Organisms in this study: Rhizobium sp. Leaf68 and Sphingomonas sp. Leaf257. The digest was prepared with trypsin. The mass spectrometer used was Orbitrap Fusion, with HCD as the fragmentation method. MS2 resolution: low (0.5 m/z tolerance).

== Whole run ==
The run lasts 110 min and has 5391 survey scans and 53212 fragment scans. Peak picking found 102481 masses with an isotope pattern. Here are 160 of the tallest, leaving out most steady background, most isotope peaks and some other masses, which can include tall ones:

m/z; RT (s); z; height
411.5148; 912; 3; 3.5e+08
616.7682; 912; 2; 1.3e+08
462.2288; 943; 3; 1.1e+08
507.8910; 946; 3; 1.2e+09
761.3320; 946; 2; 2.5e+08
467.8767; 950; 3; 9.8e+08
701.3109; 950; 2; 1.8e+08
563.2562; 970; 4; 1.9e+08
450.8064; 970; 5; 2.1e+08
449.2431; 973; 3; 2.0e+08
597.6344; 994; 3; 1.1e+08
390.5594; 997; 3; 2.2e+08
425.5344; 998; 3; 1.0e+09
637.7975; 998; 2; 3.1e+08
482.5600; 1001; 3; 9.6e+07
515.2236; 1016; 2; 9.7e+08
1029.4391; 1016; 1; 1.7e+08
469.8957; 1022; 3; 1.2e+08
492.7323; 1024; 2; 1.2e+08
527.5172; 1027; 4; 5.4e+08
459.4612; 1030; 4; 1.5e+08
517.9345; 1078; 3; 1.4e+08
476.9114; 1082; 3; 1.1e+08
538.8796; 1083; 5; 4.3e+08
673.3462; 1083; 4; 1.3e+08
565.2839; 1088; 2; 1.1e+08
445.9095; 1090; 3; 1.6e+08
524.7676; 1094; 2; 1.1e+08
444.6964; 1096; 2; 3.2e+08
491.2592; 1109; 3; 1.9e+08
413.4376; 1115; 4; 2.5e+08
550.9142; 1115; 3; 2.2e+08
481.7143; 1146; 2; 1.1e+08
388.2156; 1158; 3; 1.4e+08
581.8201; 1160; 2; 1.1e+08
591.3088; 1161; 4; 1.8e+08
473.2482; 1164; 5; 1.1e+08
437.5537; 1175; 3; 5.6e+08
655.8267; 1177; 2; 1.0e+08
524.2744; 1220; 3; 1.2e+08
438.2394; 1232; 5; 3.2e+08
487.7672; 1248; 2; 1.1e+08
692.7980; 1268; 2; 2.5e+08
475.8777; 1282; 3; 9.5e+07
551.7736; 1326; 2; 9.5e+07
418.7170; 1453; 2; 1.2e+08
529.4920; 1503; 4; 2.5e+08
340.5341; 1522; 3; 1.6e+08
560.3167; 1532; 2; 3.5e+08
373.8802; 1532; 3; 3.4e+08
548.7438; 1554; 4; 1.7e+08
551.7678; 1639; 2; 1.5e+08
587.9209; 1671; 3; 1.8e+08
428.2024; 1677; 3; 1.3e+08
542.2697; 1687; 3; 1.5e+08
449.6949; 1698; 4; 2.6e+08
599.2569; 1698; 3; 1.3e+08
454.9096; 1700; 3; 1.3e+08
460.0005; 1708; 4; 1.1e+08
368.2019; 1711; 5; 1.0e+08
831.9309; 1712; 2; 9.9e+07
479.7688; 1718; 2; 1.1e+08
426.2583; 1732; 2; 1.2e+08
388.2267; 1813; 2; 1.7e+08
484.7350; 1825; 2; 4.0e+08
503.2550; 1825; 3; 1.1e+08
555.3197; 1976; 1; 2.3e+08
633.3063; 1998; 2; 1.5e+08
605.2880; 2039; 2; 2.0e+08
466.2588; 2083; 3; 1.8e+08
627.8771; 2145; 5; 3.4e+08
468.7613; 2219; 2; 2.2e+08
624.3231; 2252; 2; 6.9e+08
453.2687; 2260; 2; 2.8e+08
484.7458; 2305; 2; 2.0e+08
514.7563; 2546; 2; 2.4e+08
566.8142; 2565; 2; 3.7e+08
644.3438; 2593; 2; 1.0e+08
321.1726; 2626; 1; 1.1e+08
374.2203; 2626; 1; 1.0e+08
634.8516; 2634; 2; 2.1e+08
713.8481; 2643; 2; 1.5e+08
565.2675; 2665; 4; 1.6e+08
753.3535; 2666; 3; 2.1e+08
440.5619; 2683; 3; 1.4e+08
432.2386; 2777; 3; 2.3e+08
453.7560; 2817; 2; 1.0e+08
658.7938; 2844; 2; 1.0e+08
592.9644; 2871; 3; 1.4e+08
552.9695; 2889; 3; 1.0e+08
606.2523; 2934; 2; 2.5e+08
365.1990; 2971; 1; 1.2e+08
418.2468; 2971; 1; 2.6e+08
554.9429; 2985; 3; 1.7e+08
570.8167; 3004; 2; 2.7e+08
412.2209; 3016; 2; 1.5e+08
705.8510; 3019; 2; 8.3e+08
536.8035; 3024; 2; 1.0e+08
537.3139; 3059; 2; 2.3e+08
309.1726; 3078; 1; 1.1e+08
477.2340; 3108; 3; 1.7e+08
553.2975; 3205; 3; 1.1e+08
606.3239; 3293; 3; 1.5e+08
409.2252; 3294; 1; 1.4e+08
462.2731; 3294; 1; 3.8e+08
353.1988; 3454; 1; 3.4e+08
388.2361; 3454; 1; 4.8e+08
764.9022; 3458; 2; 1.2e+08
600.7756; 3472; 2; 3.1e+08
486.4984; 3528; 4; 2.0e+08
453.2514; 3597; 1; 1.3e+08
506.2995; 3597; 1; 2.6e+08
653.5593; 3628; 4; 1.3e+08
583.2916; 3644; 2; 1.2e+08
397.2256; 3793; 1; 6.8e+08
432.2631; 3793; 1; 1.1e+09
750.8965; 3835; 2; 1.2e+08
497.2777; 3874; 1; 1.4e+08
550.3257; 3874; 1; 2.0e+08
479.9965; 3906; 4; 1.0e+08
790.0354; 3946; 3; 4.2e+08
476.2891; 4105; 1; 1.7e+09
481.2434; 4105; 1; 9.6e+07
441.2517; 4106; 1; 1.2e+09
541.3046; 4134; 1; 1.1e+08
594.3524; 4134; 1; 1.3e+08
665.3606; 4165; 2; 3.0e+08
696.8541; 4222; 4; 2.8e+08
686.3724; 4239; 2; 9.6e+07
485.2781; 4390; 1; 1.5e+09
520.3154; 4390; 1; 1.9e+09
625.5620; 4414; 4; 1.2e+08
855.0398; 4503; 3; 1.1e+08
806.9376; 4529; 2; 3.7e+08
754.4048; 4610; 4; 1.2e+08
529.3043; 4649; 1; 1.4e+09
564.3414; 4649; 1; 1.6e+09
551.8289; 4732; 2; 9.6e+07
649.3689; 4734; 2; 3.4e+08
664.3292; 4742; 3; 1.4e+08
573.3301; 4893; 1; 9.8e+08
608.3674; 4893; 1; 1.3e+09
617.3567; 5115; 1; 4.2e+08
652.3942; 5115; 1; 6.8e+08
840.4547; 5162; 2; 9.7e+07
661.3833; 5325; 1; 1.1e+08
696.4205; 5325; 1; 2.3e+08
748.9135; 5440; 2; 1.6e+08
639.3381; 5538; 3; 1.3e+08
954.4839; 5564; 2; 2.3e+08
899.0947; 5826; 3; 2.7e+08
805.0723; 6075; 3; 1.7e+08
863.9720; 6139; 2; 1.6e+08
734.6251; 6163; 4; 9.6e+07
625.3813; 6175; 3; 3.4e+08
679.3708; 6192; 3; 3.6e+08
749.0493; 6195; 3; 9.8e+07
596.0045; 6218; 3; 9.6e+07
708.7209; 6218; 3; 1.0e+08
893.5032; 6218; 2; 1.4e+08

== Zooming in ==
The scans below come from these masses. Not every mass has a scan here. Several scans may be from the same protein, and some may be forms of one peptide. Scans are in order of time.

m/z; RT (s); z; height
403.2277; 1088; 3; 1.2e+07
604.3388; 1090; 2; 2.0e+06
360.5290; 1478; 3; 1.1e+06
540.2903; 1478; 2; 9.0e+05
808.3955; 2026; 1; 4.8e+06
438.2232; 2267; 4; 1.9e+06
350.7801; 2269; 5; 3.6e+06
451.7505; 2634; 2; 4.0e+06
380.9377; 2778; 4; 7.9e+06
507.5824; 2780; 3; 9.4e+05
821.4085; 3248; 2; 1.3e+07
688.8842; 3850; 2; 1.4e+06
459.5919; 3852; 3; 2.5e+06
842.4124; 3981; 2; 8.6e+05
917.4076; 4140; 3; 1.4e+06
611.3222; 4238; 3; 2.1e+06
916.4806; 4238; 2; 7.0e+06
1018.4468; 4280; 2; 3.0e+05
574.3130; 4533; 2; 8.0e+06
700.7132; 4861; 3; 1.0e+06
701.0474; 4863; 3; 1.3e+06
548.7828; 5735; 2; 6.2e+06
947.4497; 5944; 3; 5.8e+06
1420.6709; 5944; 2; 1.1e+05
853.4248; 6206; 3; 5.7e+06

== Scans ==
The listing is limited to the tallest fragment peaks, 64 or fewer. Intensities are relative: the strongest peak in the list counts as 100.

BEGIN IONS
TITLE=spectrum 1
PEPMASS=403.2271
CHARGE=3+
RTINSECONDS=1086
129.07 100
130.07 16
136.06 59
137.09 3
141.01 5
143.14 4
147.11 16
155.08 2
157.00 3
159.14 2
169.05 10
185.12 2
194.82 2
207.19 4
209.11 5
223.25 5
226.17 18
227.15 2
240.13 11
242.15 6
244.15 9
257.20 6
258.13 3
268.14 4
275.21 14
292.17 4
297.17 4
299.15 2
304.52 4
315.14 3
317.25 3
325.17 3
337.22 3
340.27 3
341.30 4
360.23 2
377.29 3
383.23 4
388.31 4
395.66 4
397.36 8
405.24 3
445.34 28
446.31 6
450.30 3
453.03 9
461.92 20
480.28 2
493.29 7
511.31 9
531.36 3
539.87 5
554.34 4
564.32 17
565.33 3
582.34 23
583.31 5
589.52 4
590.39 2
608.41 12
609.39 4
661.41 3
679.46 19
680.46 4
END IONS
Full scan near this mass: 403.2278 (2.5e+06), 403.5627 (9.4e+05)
Annotated peaks:
ion	m/z
y1	147.11
y2	275.21
y3	388.31
y4	445.34
y5	608.41
y6	679.46
y6^2	340.27
y8^2	461.92
y10^2	539.87
y1-18	129.07
y8-18^2	453.03
b2-18	169.05
b3-18	268.14
b4-18	383.23
b6-18	582.34
a2	159.14
y9^2 or b5-18	511.31
imm(Y)	136.06
y4 13C	446.31
y5 13C	609.39
y6 13C	680.46
Leading candidate: EGVDKAYGLKK
Match confidence: 99%
From: phosphomannomutase (N4G62_15030, A0ABU5LTT2, Sphingomonas sanguinis)

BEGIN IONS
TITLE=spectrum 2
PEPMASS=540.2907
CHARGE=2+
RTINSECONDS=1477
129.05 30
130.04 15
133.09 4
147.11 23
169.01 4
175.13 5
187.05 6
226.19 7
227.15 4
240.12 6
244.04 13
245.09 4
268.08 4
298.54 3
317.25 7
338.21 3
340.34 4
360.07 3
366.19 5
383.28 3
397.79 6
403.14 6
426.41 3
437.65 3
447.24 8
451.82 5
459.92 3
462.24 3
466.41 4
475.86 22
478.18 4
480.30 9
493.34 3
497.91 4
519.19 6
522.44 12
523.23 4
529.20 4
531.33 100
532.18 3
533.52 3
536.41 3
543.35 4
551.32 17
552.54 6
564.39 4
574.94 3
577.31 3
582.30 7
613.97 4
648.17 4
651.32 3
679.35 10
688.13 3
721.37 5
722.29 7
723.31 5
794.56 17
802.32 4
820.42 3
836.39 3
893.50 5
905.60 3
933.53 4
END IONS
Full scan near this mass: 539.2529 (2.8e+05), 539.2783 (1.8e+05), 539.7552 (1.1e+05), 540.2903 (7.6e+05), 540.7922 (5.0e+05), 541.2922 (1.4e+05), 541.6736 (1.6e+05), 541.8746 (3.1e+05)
Compared with scan 1, the neutral mass is about 128.09 Da lighter. The peaks in common include that scan's y1. Shifted by that mass, divided by the ion's charge: that scan's y4 to 317.25 (y3 here), y5 to 480.30 (y4 here), y6 to 551.32 (y5 here), y10^2 to 475.86 (y9^2 here).
Annotated peaks:
ion	m/z
y1	147.11
y3	317.25
y4	480.30
y5	551.32
y6	679.35
y7	794.56
y8	893.50
y9^2	475.86
b2	187.05
b5	529.20
b8	820.42
y1-18	129.05
y4-18	462.24
b2-18	169.01
b3-18	268.08
b6-18	582.30
b8-18	802.32
precursor-18^2	531.33
Leading candidate: EGVDKAYGLK
Match confidence: 99%
From: phosphomannomutase (N4G62_15030, A0ABU5LTT2, Sphingomonas sanguinis)

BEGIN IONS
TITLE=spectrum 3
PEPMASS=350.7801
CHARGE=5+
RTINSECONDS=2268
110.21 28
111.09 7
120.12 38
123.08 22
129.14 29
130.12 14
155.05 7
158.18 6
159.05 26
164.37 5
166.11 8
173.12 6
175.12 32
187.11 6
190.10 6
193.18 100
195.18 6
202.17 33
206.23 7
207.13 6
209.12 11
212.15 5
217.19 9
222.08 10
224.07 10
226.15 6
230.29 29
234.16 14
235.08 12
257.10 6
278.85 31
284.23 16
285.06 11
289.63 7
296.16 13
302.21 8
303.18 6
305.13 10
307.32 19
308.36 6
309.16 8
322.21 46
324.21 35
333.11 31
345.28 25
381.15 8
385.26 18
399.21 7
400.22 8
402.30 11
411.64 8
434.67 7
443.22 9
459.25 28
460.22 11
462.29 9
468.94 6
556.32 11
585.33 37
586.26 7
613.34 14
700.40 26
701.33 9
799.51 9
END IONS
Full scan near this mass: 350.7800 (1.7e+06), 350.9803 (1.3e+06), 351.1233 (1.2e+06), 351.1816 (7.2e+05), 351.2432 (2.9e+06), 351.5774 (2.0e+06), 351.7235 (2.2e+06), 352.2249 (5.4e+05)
Annotated peaks:
ion	m/z
y1	175.12
y2	322.21
y3	459.25
y4	556.32
y4^2	278.85
y5	613.34
y6	700.40
y7	799.51
y7^2	400.22
y8^2	468.94
y1-17	158.18
b2-18	212.15
a2	202.17
y3^2 or b2	230.29
imm(H)	110.21
imm(F)	120.12
imm(W)	159.05
y3 13C	460.22
y6 13C	701.33
Leading candidate: TKNFHWHVSGPHFR
Match confidence: 98%
From: DNA-binding protein (SB4_04245, A0A147J190, Sphingomonas sanguinis)

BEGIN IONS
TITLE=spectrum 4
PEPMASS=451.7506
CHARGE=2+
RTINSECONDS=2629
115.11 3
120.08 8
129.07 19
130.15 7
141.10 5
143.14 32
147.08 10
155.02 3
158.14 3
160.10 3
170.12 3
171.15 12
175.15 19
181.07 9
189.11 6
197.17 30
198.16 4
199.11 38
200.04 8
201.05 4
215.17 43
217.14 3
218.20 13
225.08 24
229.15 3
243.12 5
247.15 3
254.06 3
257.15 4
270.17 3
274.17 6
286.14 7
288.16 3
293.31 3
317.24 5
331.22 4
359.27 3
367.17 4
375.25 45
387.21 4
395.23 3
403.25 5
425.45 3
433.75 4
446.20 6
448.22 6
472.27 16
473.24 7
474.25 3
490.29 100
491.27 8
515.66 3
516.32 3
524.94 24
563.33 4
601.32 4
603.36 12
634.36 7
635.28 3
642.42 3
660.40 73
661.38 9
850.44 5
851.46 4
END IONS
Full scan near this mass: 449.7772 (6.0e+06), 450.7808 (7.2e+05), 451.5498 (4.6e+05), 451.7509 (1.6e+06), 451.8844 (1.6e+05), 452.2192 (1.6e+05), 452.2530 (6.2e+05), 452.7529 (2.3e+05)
Annotated peaks:
ion	m/z
y1	175.15
y2	274.17
y3	375.25
y4	490.29
y5	603.36
y6	660.40
y7^2	387.21
b2	243.12
y1-17	158.14
y2-17	257.15
y4-18	472.27
y6-18	642.42
b2-18	225.08
b4-18	395.23
a2	215.17
a6	601.32
y4 13C	491.27
y6 13C	661.38
Leading candidate: ELGLDTVR
Match confidence: 90%
Other contenders: EIGLDTVR (confidence 10%)
Mass alone cannot separate the I and L versions.
From: phosphomannomutase (N4G62_15030, A0ABU5LTT2, Sphingomonas sanguinis)

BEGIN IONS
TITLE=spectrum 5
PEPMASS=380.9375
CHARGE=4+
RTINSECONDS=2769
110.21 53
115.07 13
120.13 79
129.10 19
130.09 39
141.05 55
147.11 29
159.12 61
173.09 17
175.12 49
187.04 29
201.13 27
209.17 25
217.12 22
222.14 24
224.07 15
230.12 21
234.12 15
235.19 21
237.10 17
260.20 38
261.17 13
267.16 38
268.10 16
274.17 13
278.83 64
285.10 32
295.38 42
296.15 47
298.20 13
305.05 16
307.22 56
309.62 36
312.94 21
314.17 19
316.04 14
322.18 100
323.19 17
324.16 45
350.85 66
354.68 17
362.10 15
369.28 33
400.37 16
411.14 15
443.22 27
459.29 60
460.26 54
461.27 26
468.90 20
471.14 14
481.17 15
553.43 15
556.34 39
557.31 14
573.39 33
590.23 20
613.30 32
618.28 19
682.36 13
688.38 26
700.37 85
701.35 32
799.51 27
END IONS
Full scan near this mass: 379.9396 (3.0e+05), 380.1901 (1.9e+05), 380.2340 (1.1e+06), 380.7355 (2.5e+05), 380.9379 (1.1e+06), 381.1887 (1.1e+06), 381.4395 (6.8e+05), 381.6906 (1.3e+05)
Relative to scan 3, the neutral mass is about 229.14 Da lighter. Recurring here: scan 3's y3, y4, y4^2, y5, y6, y7, y7^2 and y8^2.
Annotated peaks:
ion	m/z
y1	175.12
y2	322.18
y3	459.29
y3^2	230.12
y4	556.34
y4^2	278.83
y5	613.30
y6	700.37
y6^2	350.85
y7	799.51
y7^2	400.37
y7^3	267.16
y8^2	468.90
b6^2	411.14
y6-18	682.36
a2	234.12
imm(H)	110.21
imm(F)	120.13
imm(W)	159.12
y4 13C	557.31
y6 13C	701.35
Leading candidate: NFHWHVSGPHFR
Match confidence: 99%
From: DNA-binding protein (SB4_04245, A0A147J190, Sphingomonas sanguinis)

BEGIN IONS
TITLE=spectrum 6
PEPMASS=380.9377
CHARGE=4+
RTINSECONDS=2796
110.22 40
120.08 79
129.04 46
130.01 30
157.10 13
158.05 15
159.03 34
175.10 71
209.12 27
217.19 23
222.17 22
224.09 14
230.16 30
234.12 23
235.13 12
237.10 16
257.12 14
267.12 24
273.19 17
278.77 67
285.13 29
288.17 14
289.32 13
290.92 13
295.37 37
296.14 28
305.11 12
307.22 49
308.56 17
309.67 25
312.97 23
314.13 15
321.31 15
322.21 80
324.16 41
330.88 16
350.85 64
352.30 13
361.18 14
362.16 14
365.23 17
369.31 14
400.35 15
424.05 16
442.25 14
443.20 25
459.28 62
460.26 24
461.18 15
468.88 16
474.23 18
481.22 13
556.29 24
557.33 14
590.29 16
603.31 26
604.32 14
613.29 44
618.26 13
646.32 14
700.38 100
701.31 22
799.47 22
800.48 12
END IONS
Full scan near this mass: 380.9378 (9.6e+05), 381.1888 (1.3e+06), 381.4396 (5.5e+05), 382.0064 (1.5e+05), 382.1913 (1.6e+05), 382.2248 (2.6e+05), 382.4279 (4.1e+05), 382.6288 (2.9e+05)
The same precursor as scan 5 and at about the same time. Recurring here: scan 5's y4, y4^2, y5, y6, y6^2, y7, y7^2 and y8^2.
Annotated peaks:
ion	m/z
y1	175.10
y2	322.21
y3	459.28
y3^2	230.16
y4	556.29
y4^2	278.77
y5	613.29
y6	700.38
y6^2	350.85
y7	799.47
y7^2	400.35
y8^2	468.88
y1-18	157.10
y3-17	442.25
a2	234.12
imm(H)	110.22
imm(F)	120.08
imm(W)	159.03
y3 13C	460.26
y6 13C	701.31
y7 13C	800.48
Leading candidate: NFHWHVSGPHFR
Match confidence: 99%
From: DNA-binding protein (SB4_04245, A0A147J190, Sphingomonas sanguinis)

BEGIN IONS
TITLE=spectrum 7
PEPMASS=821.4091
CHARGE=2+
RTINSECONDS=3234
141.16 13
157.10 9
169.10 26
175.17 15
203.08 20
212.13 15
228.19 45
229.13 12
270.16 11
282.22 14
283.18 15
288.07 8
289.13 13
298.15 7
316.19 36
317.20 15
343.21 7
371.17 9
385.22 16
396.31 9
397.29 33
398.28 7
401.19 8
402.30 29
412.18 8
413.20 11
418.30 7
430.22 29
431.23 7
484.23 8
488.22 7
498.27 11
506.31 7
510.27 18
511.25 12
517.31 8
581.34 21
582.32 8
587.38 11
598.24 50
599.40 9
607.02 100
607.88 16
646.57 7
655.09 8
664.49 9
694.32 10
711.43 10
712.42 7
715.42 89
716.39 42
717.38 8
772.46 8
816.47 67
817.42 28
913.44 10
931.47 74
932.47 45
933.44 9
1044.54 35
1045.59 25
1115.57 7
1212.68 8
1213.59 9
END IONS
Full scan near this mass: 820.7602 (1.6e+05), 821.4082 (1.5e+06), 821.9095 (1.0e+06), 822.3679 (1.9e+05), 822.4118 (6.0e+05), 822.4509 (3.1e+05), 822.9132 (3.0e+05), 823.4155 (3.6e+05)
Annotated peaks:
ion	m/z
y1	175.17
y2	289.13
y3	402.30
y4	517.31
y6	715.42
y7	816.47
y8	931.47
y9	1044.54
y10	1115.57
y11	1212.68
y11^2	607.02
b2	203.08
b3	316.19
b4	430.22
b6	598.24
b7	711.43
y1-18	157.10
y3-17	385.22
y8-18	913.44
b3-18	298.15
b4-18	412.18
b4-17	413.20
b5-17	510.27
b6-17	581.34
b7-17	694.32
a3	288.07
b4 13C	431.23
b6-17 13C	582.32
b6 13C	599.40
y6 13C	716.39
y7 13C	817.42
y8 13C	932.47
y9 13C	1045.59
Leading candidate: SDINPALDTPTDLNR
Match confidence: 99%
From: DNA-binding protein (SB4_04245, A0A147J190, Sphingomonas sanguinis)

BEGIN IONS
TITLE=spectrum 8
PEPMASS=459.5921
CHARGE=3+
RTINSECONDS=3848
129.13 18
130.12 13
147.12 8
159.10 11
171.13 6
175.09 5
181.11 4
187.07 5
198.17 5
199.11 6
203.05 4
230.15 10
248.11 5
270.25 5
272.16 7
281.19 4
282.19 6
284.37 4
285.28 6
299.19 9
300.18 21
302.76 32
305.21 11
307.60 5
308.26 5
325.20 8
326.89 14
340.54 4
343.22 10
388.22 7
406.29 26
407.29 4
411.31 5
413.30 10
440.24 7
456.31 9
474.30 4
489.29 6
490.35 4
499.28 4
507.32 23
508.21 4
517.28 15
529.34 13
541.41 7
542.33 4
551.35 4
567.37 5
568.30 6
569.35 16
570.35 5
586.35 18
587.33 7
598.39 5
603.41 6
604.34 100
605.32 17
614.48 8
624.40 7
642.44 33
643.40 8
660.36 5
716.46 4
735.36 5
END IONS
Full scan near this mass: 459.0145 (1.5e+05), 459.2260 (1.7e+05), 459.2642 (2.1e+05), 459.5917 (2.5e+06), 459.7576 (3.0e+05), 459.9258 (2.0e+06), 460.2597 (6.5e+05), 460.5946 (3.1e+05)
Annotated peaks:
ion	m/z
y1	147.12
y2	248.11
y3	305.21
y4	406.29
y5	507.32
y6	604.34
y6^2	302.76
y7	735.36
b2	230.15
b3	343.22
b4	529.34
b5	642.44
y1-18	129.13
y4-18	388.22
y5-18	489.29
y6-18	586.35
b3-18	325.20
b5-18	624.40
imm(W)	159.10
y4 13C	407.29
y5 13C	508.21
y6 13C	605.32
b5 13C	643.40
Leading candidate: TKLWLMPTTGTK
Match confidence: 99%
From: phosphomannomutase (N4G62_15030, A0ABU5LTT2, Sphingomonas sanguinis)

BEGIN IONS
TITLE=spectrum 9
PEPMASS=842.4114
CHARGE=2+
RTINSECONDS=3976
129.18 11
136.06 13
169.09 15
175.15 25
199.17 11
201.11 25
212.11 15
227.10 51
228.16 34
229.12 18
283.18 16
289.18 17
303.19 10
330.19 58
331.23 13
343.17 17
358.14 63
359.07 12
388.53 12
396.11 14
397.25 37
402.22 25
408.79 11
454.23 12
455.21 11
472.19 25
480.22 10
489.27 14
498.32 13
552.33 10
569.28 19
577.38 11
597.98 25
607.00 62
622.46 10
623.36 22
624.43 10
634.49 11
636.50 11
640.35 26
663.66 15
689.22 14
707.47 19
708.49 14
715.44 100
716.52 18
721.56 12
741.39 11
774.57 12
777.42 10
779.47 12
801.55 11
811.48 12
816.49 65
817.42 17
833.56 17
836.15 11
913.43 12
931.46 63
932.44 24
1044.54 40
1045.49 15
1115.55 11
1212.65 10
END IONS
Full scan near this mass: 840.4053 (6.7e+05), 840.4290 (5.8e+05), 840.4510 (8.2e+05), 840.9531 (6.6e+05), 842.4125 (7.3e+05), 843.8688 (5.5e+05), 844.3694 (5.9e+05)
Compared with scan 7, this peptide measures about 42.00 Da heavier. Shared peaks include that scan's y3, y6, y7, y8, y9, y10, y11 and y11^2. Moved by the same mass: that scan's b3 to 358.14, b4 to 472.19, b6 to 640.35.
Annotated peaks:
ion	m/z
y1	175.15
y2	289.18
y3	402.22
y6	715.44
y7	816.49
y7^2	408.79
y8	931.46
y9	1044.54
y10	1115.55
y11	1212.65
y11^2	607.00
b3	358.14
b4	472.19
b5	569.28
b6	640.35
y8-18	913.43
b2-18	227.10
b4-18	454.23
b5-17	552.33
b6-17	623.36
a3	330.19
precursor-18^2	833.56
b3 13C	359.07
b6-17 13C	624.43
y6 13C	716.52
y7 13C	817.42
y8 13C	932.44
y9 13C	1045.49
Leading candidate: (+42.01)-SDINPALDTPTDLNR
Match confidence: 99%
From: DNA-binding protein (SB4_04245, A0A147J190, Sphingomonas sanguinis)

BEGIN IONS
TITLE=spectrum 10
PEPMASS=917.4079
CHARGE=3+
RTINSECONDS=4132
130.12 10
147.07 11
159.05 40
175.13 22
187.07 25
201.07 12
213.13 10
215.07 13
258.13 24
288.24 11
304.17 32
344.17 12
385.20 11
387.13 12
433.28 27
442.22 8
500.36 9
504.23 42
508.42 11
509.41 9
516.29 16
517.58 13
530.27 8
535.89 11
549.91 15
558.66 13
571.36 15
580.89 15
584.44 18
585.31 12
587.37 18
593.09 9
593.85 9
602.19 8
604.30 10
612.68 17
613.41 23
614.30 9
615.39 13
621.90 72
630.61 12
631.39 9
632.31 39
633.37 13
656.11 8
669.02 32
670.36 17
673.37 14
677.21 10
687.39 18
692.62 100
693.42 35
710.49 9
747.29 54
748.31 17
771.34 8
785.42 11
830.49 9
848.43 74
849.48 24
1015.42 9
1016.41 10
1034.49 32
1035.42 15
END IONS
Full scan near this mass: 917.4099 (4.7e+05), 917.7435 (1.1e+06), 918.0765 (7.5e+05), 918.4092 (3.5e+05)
Annotated peaks:
ion	m/z
y1	175.13
y2	304.17
y3	433.28
y4	504.23
y5	632.31
y6	747.29
y7	848.43
y8	1034.49
b2	187.07
b3	258.13
b4	387.13
b5	516.29
b6	587.37
b10	1015.42
b10^2	508.42
b12^2	602.19
y8-18	1016.41
b13-18^2	621.90
b16-18^2	785.42
b14^2 or a7	687.39
y5 13C	633.37
y6 13C	748.31
y7 13C	849.48
y8 13C	1035.42
Leading candidate: DAAEEAKDNATSGIVDEWTDQAEER
Match confidence: 99%
From: DNA-binding protein (SB4_04245, A0A147J190, Sphingomonas sanguinis)

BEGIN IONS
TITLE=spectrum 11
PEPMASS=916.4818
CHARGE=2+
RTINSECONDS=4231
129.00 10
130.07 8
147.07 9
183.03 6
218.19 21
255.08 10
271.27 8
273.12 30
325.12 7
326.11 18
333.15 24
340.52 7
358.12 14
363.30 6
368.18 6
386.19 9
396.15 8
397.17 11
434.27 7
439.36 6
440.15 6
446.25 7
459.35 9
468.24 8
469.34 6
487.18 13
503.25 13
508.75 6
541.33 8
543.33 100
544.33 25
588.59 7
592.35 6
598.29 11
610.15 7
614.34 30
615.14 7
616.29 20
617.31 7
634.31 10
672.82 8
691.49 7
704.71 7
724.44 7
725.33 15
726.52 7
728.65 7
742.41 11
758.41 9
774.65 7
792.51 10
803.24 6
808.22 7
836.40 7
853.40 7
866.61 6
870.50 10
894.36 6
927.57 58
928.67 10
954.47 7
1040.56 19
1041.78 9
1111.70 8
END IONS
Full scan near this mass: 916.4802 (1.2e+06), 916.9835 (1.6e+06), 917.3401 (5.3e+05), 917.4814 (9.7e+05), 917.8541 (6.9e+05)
Annotated peaks:
ion	m/z
y1	147.07
y2	218.19
y3	333.15
y4	446.25
y5	543.33
y6	614.34
y7	742.41
y8	870.50
y9	927.57
y10	1040.56
y11	1111.70
b3	273.12
b4	386.19
b5	487.18
b6	634.31
b8	792.51
y7-18	724.44
y7-17	725.33
y8-17	853.40
b3-18	255.08
b4-18	368.18
b6-18	616.29
a4	358.12
a5	459.35
y5 13C	544.33
y7-17 13C	726.52
y9 13C	928.67
Leading candidate: GSQITFSALGQQAPIDAK
Match confidence: 99%
From: phosphomannomutase (N4G62_15030, A0ABU5LTT2, Sphingomonas sanguinis)

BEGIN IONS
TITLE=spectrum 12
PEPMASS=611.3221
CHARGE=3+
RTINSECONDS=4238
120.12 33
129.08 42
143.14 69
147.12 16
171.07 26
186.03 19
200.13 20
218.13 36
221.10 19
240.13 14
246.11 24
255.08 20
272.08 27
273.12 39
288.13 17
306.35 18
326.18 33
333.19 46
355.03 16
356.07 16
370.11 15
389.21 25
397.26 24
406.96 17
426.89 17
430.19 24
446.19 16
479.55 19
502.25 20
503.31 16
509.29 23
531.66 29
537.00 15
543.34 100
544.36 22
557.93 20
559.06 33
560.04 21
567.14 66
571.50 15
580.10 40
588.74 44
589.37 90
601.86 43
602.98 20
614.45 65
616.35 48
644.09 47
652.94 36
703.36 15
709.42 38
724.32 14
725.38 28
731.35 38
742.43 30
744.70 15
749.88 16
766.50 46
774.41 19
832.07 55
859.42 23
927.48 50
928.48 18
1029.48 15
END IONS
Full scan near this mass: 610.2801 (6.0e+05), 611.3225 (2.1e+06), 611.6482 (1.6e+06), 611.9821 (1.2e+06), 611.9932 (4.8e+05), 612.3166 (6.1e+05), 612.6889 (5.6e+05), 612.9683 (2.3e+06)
Same neutral mass as scan 11, at another charge and at about the same time. Recurring here: that scan's y1, y2, y3, y4, y5, y6, y7 and y9.
Annotated peaks:
ion	m/z
y1	147.12
y2	218.13
y3	333.19
y4	446.19
y5	543.34
y6	614.45
y7	742.43
y9	927.48
b3	273.12
y1-18	129.08
y2-18	200.13
y7-17	725.38
b3-18	255.08
b6-18	616.35
b7-18	703.36
b8-18	774.41
b11-18^2	537.00
y14^2 or y7-18	724.32
imm(F)	120.12
y5 13C	544.36
y9 13C	928.48
Leading candidate: GSQITFSALGQQAPIDAK
Match confidence: 99%
From: phosphomannomutase (N4G62_15030, A0ABU5LTT2, Sphingomonas sanguinis)

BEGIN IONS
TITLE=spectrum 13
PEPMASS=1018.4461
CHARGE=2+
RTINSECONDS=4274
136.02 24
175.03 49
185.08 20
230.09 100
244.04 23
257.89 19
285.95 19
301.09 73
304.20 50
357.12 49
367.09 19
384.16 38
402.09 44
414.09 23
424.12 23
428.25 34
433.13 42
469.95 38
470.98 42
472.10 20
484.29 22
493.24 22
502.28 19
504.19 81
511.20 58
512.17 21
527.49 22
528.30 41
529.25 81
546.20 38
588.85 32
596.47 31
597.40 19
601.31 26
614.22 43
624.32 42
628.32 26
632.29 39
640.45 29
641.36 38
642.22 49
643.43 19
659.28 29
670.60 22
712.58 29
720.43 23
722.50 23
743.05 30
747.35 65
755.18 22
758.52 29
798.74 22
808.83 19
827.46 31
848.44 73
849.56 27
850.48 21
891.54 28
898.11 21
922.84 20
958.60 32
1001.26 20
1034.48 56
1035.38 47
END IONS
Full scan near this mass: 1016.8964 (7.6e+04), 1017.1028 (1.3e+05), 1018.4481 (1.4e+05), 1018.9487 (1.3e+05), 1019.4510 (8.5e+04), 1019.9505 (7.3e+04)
Compared with scan 10, the neutral mass is about 714.32 Da lighter. Recurring here: scan 10's y1, y2, y3, y4, y5, y6, y7 and y8. Shifted by that mass: scan 10's b10 to 301.09 (b3 here).
Annotated peaks:
ion	m/z
y1	175.03
y2	304.20
y3	433.13
y4	504.19
y5	632.29
y6	747.35
y7	848.44
y8	1034.48
b2	230.09
b3	301.09
b4	402.09
b6	546.20
b7	659.28
b4-18	384.16
b7-18	641.36
b7-17	642.22
y7 13C	849.56
y8 13C	1035.38
Leading candidate: DNATSGIVDEWTDQAEER
Match confidence: 99%
From: DNA-binding protein (SB4_04245, A0A147J190, Sphingomonas sanguinis)

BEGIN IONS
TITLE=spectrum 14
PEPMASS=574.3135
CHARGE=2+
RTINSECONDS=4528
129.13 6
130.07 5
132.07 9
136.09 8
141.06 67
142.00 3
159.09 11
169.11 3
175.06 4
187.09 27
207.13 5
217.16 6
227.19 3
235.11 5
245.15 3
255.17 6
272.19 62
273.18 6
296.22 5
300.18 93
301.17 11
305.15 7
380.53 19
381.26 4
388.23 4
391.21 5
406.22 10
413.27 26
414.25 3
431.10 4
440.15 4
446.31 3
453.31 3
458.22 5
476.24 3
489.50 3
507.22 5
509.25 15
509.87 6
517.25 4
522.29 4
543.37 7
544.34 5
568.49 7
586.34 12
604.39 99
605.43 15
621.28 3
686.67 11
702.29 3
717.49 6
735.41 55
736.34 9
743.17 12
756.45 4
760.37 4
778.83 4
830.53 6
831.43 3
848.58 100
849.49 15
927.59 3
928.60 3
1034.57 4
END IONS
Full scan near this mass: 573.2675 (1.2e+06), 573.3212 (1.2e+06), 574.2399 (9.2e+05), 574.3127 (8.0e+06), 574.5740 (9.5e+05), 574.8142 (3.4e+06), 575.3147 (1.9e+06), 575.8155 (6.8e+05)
Against scan 8, this peptide measures about 229.14 Da lighter. Recurring here: scan 8's y3, y4, y5, y6 and y7. Moved by the same mass: that scan's b4 to 300.18 (b2 here), b5 to 413.27 (b3 here).
Annotated peaks:
ion	m/z
y3	305.15
y4	406.22
y5	507.22
y6	604.39
y7	735.41
y8	848.58
y9	1034.57
b2	300.18
b3	413.27
b4	544.34
y1-18	129.13
y4-18	388.23
y6-18	586.34
y8-18	830.53
a2	272.19
y9-18^2 or y9-17^2	509.25
imm(W)	159.09
b3 13C	414.25
y6 13C	605.43
y7 13C	736.34
y8 13C	849.49
Leading candidate: LWLMPTTGTK
Match confidence: 99%
From: phosphomannomutase (N4G62_15030, A0ABU5LTT2, Sphingomonas sanguinis)

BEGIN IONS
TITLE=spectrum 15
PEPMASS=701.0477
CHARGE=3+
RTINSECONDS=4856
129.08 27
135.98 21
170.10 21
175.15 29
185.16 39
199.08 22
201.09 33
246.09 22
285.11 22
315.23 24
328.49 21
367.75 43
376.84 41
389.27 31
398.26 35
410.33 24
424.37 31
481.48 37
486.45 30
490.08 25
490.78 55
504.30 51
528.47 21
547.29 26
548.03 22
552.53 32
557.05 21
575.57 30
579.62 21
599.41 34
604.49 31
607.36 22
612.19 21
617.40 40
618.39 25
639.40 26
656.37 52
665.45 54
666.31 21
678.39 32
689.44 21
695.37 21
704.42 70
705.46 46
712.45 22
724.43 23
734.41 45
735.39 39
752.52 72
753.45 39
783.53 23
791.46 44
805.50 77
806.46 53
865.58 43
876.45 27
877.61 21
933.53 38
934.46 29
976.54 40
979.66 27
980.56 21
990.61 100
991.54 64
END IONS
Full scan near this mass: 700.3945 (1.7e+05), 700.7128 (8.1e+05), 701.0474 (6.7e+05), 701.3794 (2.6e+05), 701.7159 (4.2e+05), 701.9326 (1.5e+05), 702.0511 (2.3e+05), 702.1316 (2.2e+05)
Annotated peaks:
ion	m/z
y1	175.15
y3	389.27
y4	504.30
y5	617.40
y6	704.42
y7	805.50
y8	876.45
y9	933.53
y10	990.61
b2	285.11
b3	398.26
b6	665.45
b7	752.52
b7^2	376.84
b8	865.58
b9	979.66
b13-18^2	639.40
a7	724.43
b6 13C	666.31
b7 13C	753.45
y9 13C	934.46
y10 13C	991.54
Leading candidate: QRLPGLSINMGGATSIDITR with an M+1 precursor
Match confidence: 99%
From: phosphomannomutase (N4G62_15030, A0ABU5LTT2, Sphingomonas sanguinis)

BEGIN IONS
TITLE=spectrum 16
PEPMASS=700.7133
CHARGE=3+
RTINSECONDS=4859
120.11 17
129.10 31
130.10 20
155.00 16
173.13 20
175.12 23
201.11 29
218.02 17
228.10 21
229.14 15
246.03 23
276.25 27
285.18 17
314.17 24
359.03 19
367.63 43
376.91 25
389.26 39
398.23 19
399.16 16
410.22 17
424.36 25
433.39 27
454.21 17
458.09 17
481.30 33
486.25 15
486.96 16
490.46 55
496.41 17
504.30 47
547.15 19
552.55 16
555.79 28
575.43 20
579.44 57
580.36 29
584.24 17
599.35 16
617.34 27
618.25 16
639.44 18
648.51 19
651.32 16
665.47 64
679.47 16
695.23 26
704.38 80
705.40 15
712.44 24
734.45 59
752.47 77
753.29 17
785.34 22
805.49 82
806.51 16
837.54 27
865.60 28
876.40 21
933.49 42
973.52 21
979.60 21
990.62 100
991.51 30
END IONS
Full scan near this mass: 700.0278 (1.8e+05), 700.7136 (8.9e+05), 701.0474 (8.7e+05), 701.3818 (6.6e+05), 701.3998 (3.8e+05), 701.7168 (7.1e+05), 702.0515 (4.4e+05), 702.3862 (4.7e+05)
Annotated peaks:
ion	m/z
y1	175.12
y2	276.25
y3	389.26
y4	504.30
y5	617.34
y6	704.38
y7	805.49
y8	876.40
y9	933.49
y10	990.62
b2	285.18
b3	398.23
b6	665.47
b7	752.47
b7^2	376.91
b8	865.60
b8^2	433.39
b9	979.60
b9^2	490.46
b10^2	555.79
b13^2	648.51
y4-18	486.25
y5-18	599.35
y10-17	973.52
b7-18	734.45
b11-18^2	575.43
b13-18^2	639.44
a8	837.54
y6 13C	705.40
b7 13C	753.29
y7 13C	806.51
y10 13C	991.51
Leading candidate: QRLPGLSINMGGATSIDITR
Match confidence: 99%
From: phosphomannomutase (N4G62_15030, A0ABU5LTT2, Sphingomonas sanguinis)

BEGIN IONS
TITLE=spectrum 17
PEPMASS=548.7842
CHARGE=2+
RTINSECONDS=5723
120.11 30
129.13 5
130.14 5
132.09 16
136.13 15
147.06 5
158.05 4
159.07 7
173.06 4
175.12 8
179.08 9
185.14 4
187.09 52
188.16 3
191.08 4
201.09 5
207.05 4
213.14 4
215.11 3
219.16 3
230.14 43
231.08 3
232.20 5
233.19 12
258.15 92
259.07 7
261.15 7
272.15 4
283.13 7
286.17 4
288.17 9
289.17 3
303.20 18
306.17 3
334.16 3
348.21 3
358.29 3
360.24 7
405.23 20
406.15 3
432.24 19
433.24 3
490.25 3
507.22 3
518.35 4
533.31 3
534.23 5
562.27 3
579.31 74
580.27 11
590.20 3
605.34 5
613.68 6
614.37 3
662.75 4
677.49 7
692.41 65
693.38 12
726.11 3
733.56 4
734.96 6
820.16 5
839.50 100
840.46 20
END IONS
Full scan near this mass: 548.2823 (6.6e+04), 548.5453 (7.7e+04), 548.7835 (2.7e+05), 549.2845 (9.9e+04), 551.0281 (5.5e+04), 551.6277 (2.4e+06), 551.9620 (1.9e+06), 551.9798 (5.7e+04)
Annotated peaks:
ion	m/z
y1	175.12
y2	232.20
y3	303.20
y4	432.24
y5	579.31
y6	692.41
y7	839.50
b2	258.15
b3	405.23
b4	518.35
y2-17	215.11
y3-17	286.17
y5-17	562.27
a2	230.14
imm(F)	120.11
imm(W)	159.07
b3 13C	406.15
y4 13C	433.24
y5 13C	580.27
y6 13C	693.38
y7 13C	840.46
Leading candidate: AWFLFEAGR
Match confidence: 99%
From: DNA-binding protein (SB4_04245, A0A147J190, Sphingomonas sanguinis)

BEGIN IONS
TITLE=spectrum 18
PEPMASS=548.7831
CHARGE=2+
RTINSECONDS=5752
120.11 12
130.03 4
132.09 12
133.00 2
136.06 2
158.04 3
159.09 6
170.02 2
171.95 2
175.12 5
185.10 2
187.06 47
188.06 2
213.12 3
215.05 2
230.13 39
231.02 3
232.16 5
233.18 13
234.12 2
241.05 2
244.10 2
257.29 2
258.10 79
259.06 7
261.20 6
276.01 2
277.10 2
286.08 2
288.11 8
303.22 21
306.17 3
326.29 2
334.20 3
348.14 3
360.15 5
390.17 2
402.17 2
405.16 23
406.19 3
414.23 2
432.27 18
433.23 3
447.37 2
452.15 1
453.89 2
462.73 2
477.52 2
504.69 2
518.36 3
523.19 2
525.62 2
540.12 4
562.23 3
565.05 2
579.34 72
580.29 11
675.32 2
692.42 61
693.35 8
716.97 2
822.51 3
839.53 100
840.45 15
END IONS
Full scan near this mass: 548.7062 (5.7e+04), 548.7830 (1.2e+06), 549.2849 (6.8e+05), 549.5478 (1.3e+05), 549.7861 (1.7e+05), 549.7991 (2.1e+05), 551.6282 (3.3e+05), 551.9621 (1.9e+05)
Same precursor as scan 17 and at about the same time. The peaks in common include scan 17's b4, y1, y2, y3, y4, y5, y6 and y7.
Annotated peaks:
ion	m/z
y1	175.12
y2	232.16
y3	303.22
y4	432.27
y5	579.34
y6	692.42
y7	839.53
b2	258.10
b3	405.16
b4	518.36
y1-17	158.04
y5-17	562.23
y7-17	822.51
a2	230.13
imm(F)	120.11
imm(W)	159.09
b3 13C	406.19
y4 13C	433.23
y5 13C	580.29
y6 13C	693.35
y7 13C	840.45
Leading candidate: AWFLFEAGR
Match confidence: 99%
From: DNA-binding protein (SB4_04245, A0A147J190, Sphingomonas sanguinis)

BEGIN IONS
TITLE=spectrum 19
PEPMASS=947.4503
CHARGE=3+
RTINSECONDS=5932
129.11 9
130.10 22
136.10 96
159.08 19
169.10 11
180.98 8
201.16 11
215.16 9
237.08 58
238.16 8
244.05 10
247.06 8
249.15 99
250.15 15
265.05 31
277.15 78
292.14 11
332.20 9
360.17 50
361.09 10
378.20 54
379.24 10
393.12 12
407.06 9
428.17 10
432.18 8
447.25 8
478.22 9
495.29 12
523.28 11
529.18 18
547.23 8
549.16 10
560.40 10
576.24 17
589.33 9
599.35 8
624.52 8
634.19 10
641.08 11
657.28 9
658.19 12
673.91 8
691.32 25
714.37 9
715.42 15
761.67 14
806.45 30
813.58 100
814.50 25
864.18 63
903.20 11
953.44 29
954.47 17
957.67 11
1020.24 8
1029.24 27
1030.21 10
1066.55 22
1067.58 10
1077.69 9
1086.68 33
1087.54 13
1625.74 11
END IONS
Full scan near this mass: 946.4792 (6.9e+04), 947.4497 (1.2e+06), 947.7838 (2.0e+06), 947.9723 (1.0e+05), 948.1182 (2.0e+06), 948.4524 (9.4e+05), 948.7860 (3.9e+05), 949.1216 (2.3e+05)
Annotated peaks:
ion	m/z
y4	447.25
y5	576.24
y6	691.32
y7	806.45
y8	953.44
y9	1066.55
y12^2	715.42
y14	1625.74
y14^2	813.58
y15^2	864.18
y18^2	1029.24
y19^2	1086.68
b2	277.15
b3	378.20
y1-18	129.11
y1-17	130.10
y2-17	201.16
y19-18^2	1077.69
b3-18	360.17
b4-18	523.28
a2	249.15
imm(Y)	136.10
imm(W)	159.08
b3-18 13C	361.09
b3 13C	379.24
y8 13C	954.47
y9 13C	1067.58
Leading candidate: LYTYQDGSWTPVYAELFDDETKAK
Match confidence: 99%
From: a variant or close relative of phosphomannomutase (N4G62_15030, A0ABU5LTT2, Sphingomonas sanguinis)

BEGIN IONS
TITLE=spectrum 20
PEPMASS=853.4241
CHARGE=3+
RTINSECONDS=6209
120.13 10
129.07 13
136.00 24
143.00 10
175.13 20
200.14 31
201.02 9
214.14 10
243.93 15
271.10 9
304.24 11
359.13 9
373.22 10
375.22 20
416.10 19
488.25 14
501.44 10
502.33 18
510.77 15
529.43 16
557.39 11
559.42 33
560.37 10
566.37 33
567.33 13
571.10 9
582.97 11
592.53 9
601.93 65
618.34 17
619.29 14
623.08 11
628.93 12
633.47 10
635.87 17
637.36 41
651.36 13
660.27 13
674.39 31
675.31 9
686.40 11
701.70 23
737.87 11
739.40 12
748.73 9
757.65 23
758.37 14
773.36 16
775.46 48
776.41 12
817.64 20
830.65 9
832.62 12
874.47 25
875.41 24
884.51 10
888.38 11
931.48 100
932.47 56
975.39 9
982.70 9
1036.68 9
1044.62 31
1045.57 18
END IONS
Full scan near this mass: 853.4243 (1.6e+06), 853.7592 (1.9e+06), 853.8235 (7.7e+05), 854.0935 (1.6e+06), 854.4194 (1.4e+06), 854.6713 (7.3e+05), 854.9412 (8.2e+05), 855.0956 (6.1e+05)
Annotated peaks:
ion	m/z
y1	175.13
y2	304.24
y3	375.22
y4	488.25
y5	559.42
y6	674.39
y7	775.46
y8	874.47
y9	931.48
y10	1044.62
b3	416.10
b5	660.27
b6	773.36
b7	888.38
b8^2	502.33
b9^2	566.37
b10^2	601.93
b11^2	637.36
imm(Y)	136.00
y5 13C	560.37
y6 13C	675.31
y7 13C	776.41
y9 13C	932.47
y10 13C	1045.57
Leading candidate: DYHLMLDDQAAQILGVTDAIAER
Match confidence: 99%
From: DNA-binding protein (SB4_04245, A0A147J190, Sphingomonas sanguinis)

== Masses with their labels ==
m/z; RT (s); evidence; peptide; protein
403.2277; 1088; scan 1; EGVDKAYGLKK; phosphomannomutase (A0ABU5LTT2)
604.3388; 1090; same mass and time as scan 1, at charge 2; EGVDKAYGLKK; phosphomannomutase (A0ABU5LTT2)
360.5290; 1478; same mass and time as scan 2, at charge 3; EGVDKAYGLK; phosphomannomutase (A0ABU5LTT2)
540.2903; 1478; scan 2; EGVDKAYGLK; phosphomannomutase (A0ABU5LTT2)
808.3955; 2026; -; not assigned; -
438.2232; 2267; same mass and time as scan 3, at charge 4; TKNFHWHVSGPHFR; DNA-binding protein (A0A147J190)
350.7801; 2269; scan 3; TKNFHWHVSGPHFR; DNA-binding protein (A0A147J190)
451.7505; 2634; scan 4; ELGLDTVR; phosphomannomutase (A0ABU5LTT2)
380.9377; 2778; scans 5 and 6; NFHWHVSGPHFR; DNA-binding protein (A0A147J190)
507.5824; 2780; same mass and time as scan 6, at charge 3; NFHWHVSGPHFR; DNA-binding protein (A0A147J190)
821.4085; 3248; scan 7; SDINPALDTPTDLNR; DNA-binding protein (A0A147J190)
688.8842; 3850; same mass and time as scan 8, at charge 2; TKLWLMPTTGTK; phosphomannomutase (A0ABU5LTT2)
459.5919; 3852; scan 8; TKLWLMPTTGTK; phosphomannomutase (A0ABU5LTT2)
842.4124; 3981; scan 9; (+42.01)-SDINPALDTPTDLNR; DNA-binding protein (A0A147J190)
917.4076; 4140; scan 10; DAAEEAKDNATSGIVDEWTDQAEER; DNA-binding protein (A0A147J190)
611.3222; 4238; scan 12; GSQITFSALGQQAPIDAK; phosphomannomutase (A0ABU5LTT2)
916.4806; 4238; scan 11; GSQITFSALGQQAPIDAK; phosphomannomutase (A0ABU5LTT2)
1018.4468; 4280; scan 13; DNATSGIVDEWTDQAEER; DNA-binding protein (A0A147J190)
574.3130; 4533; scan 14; LWLMPTTGTK; phosphomannomutase (A0ABU5LTT2)
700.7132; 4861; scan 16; QRLPGLSINMGGATSIDITR; phosphomannomutase (A0ABU5LTT2)
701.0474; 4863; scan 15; QRLPGLSINMGGATSIDITR with an M+1 precursor; phosphomannomutase (A0ABU5LTT2)
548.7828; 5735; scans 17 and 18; AWFLFEAGR; DNA-binding protein (A0A147J190)
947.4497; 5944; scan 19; LYTYQDGSWTPVYAELFDDETKAK; a variant or close relative of phosphomannomutase (A0ABU5LTT2)
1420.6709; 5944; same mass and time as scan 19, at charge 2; LYTYQDGSWTPVYAELFDDETKAK; a variant or close relative of phosphomannomutase (A0ABU5LTT2)
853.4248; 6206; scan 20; DYHLMLDDQAAQILGVTDAIAER; DNA-binding protein (A0A147J190)

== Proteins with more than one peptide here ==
- Scans 1, 2, 4, 8, 11, 12, 14, 15, 16 and 19: 8 peptides of phosphomannomutase (N4G62_15030, A0ABU5LTT2, Sphingomonas sanguinis) or of its close relatives.
- Scans 3, 5, 6, 7, 9, 10, 13, 17, 18 and 20: 7 peptides of DNA-binding protein (SB4_04245, A0A147J190, Sphingomonas sanguinis). These scans cover residues 2-16, 40-76 and 130-163 of its 165 residues.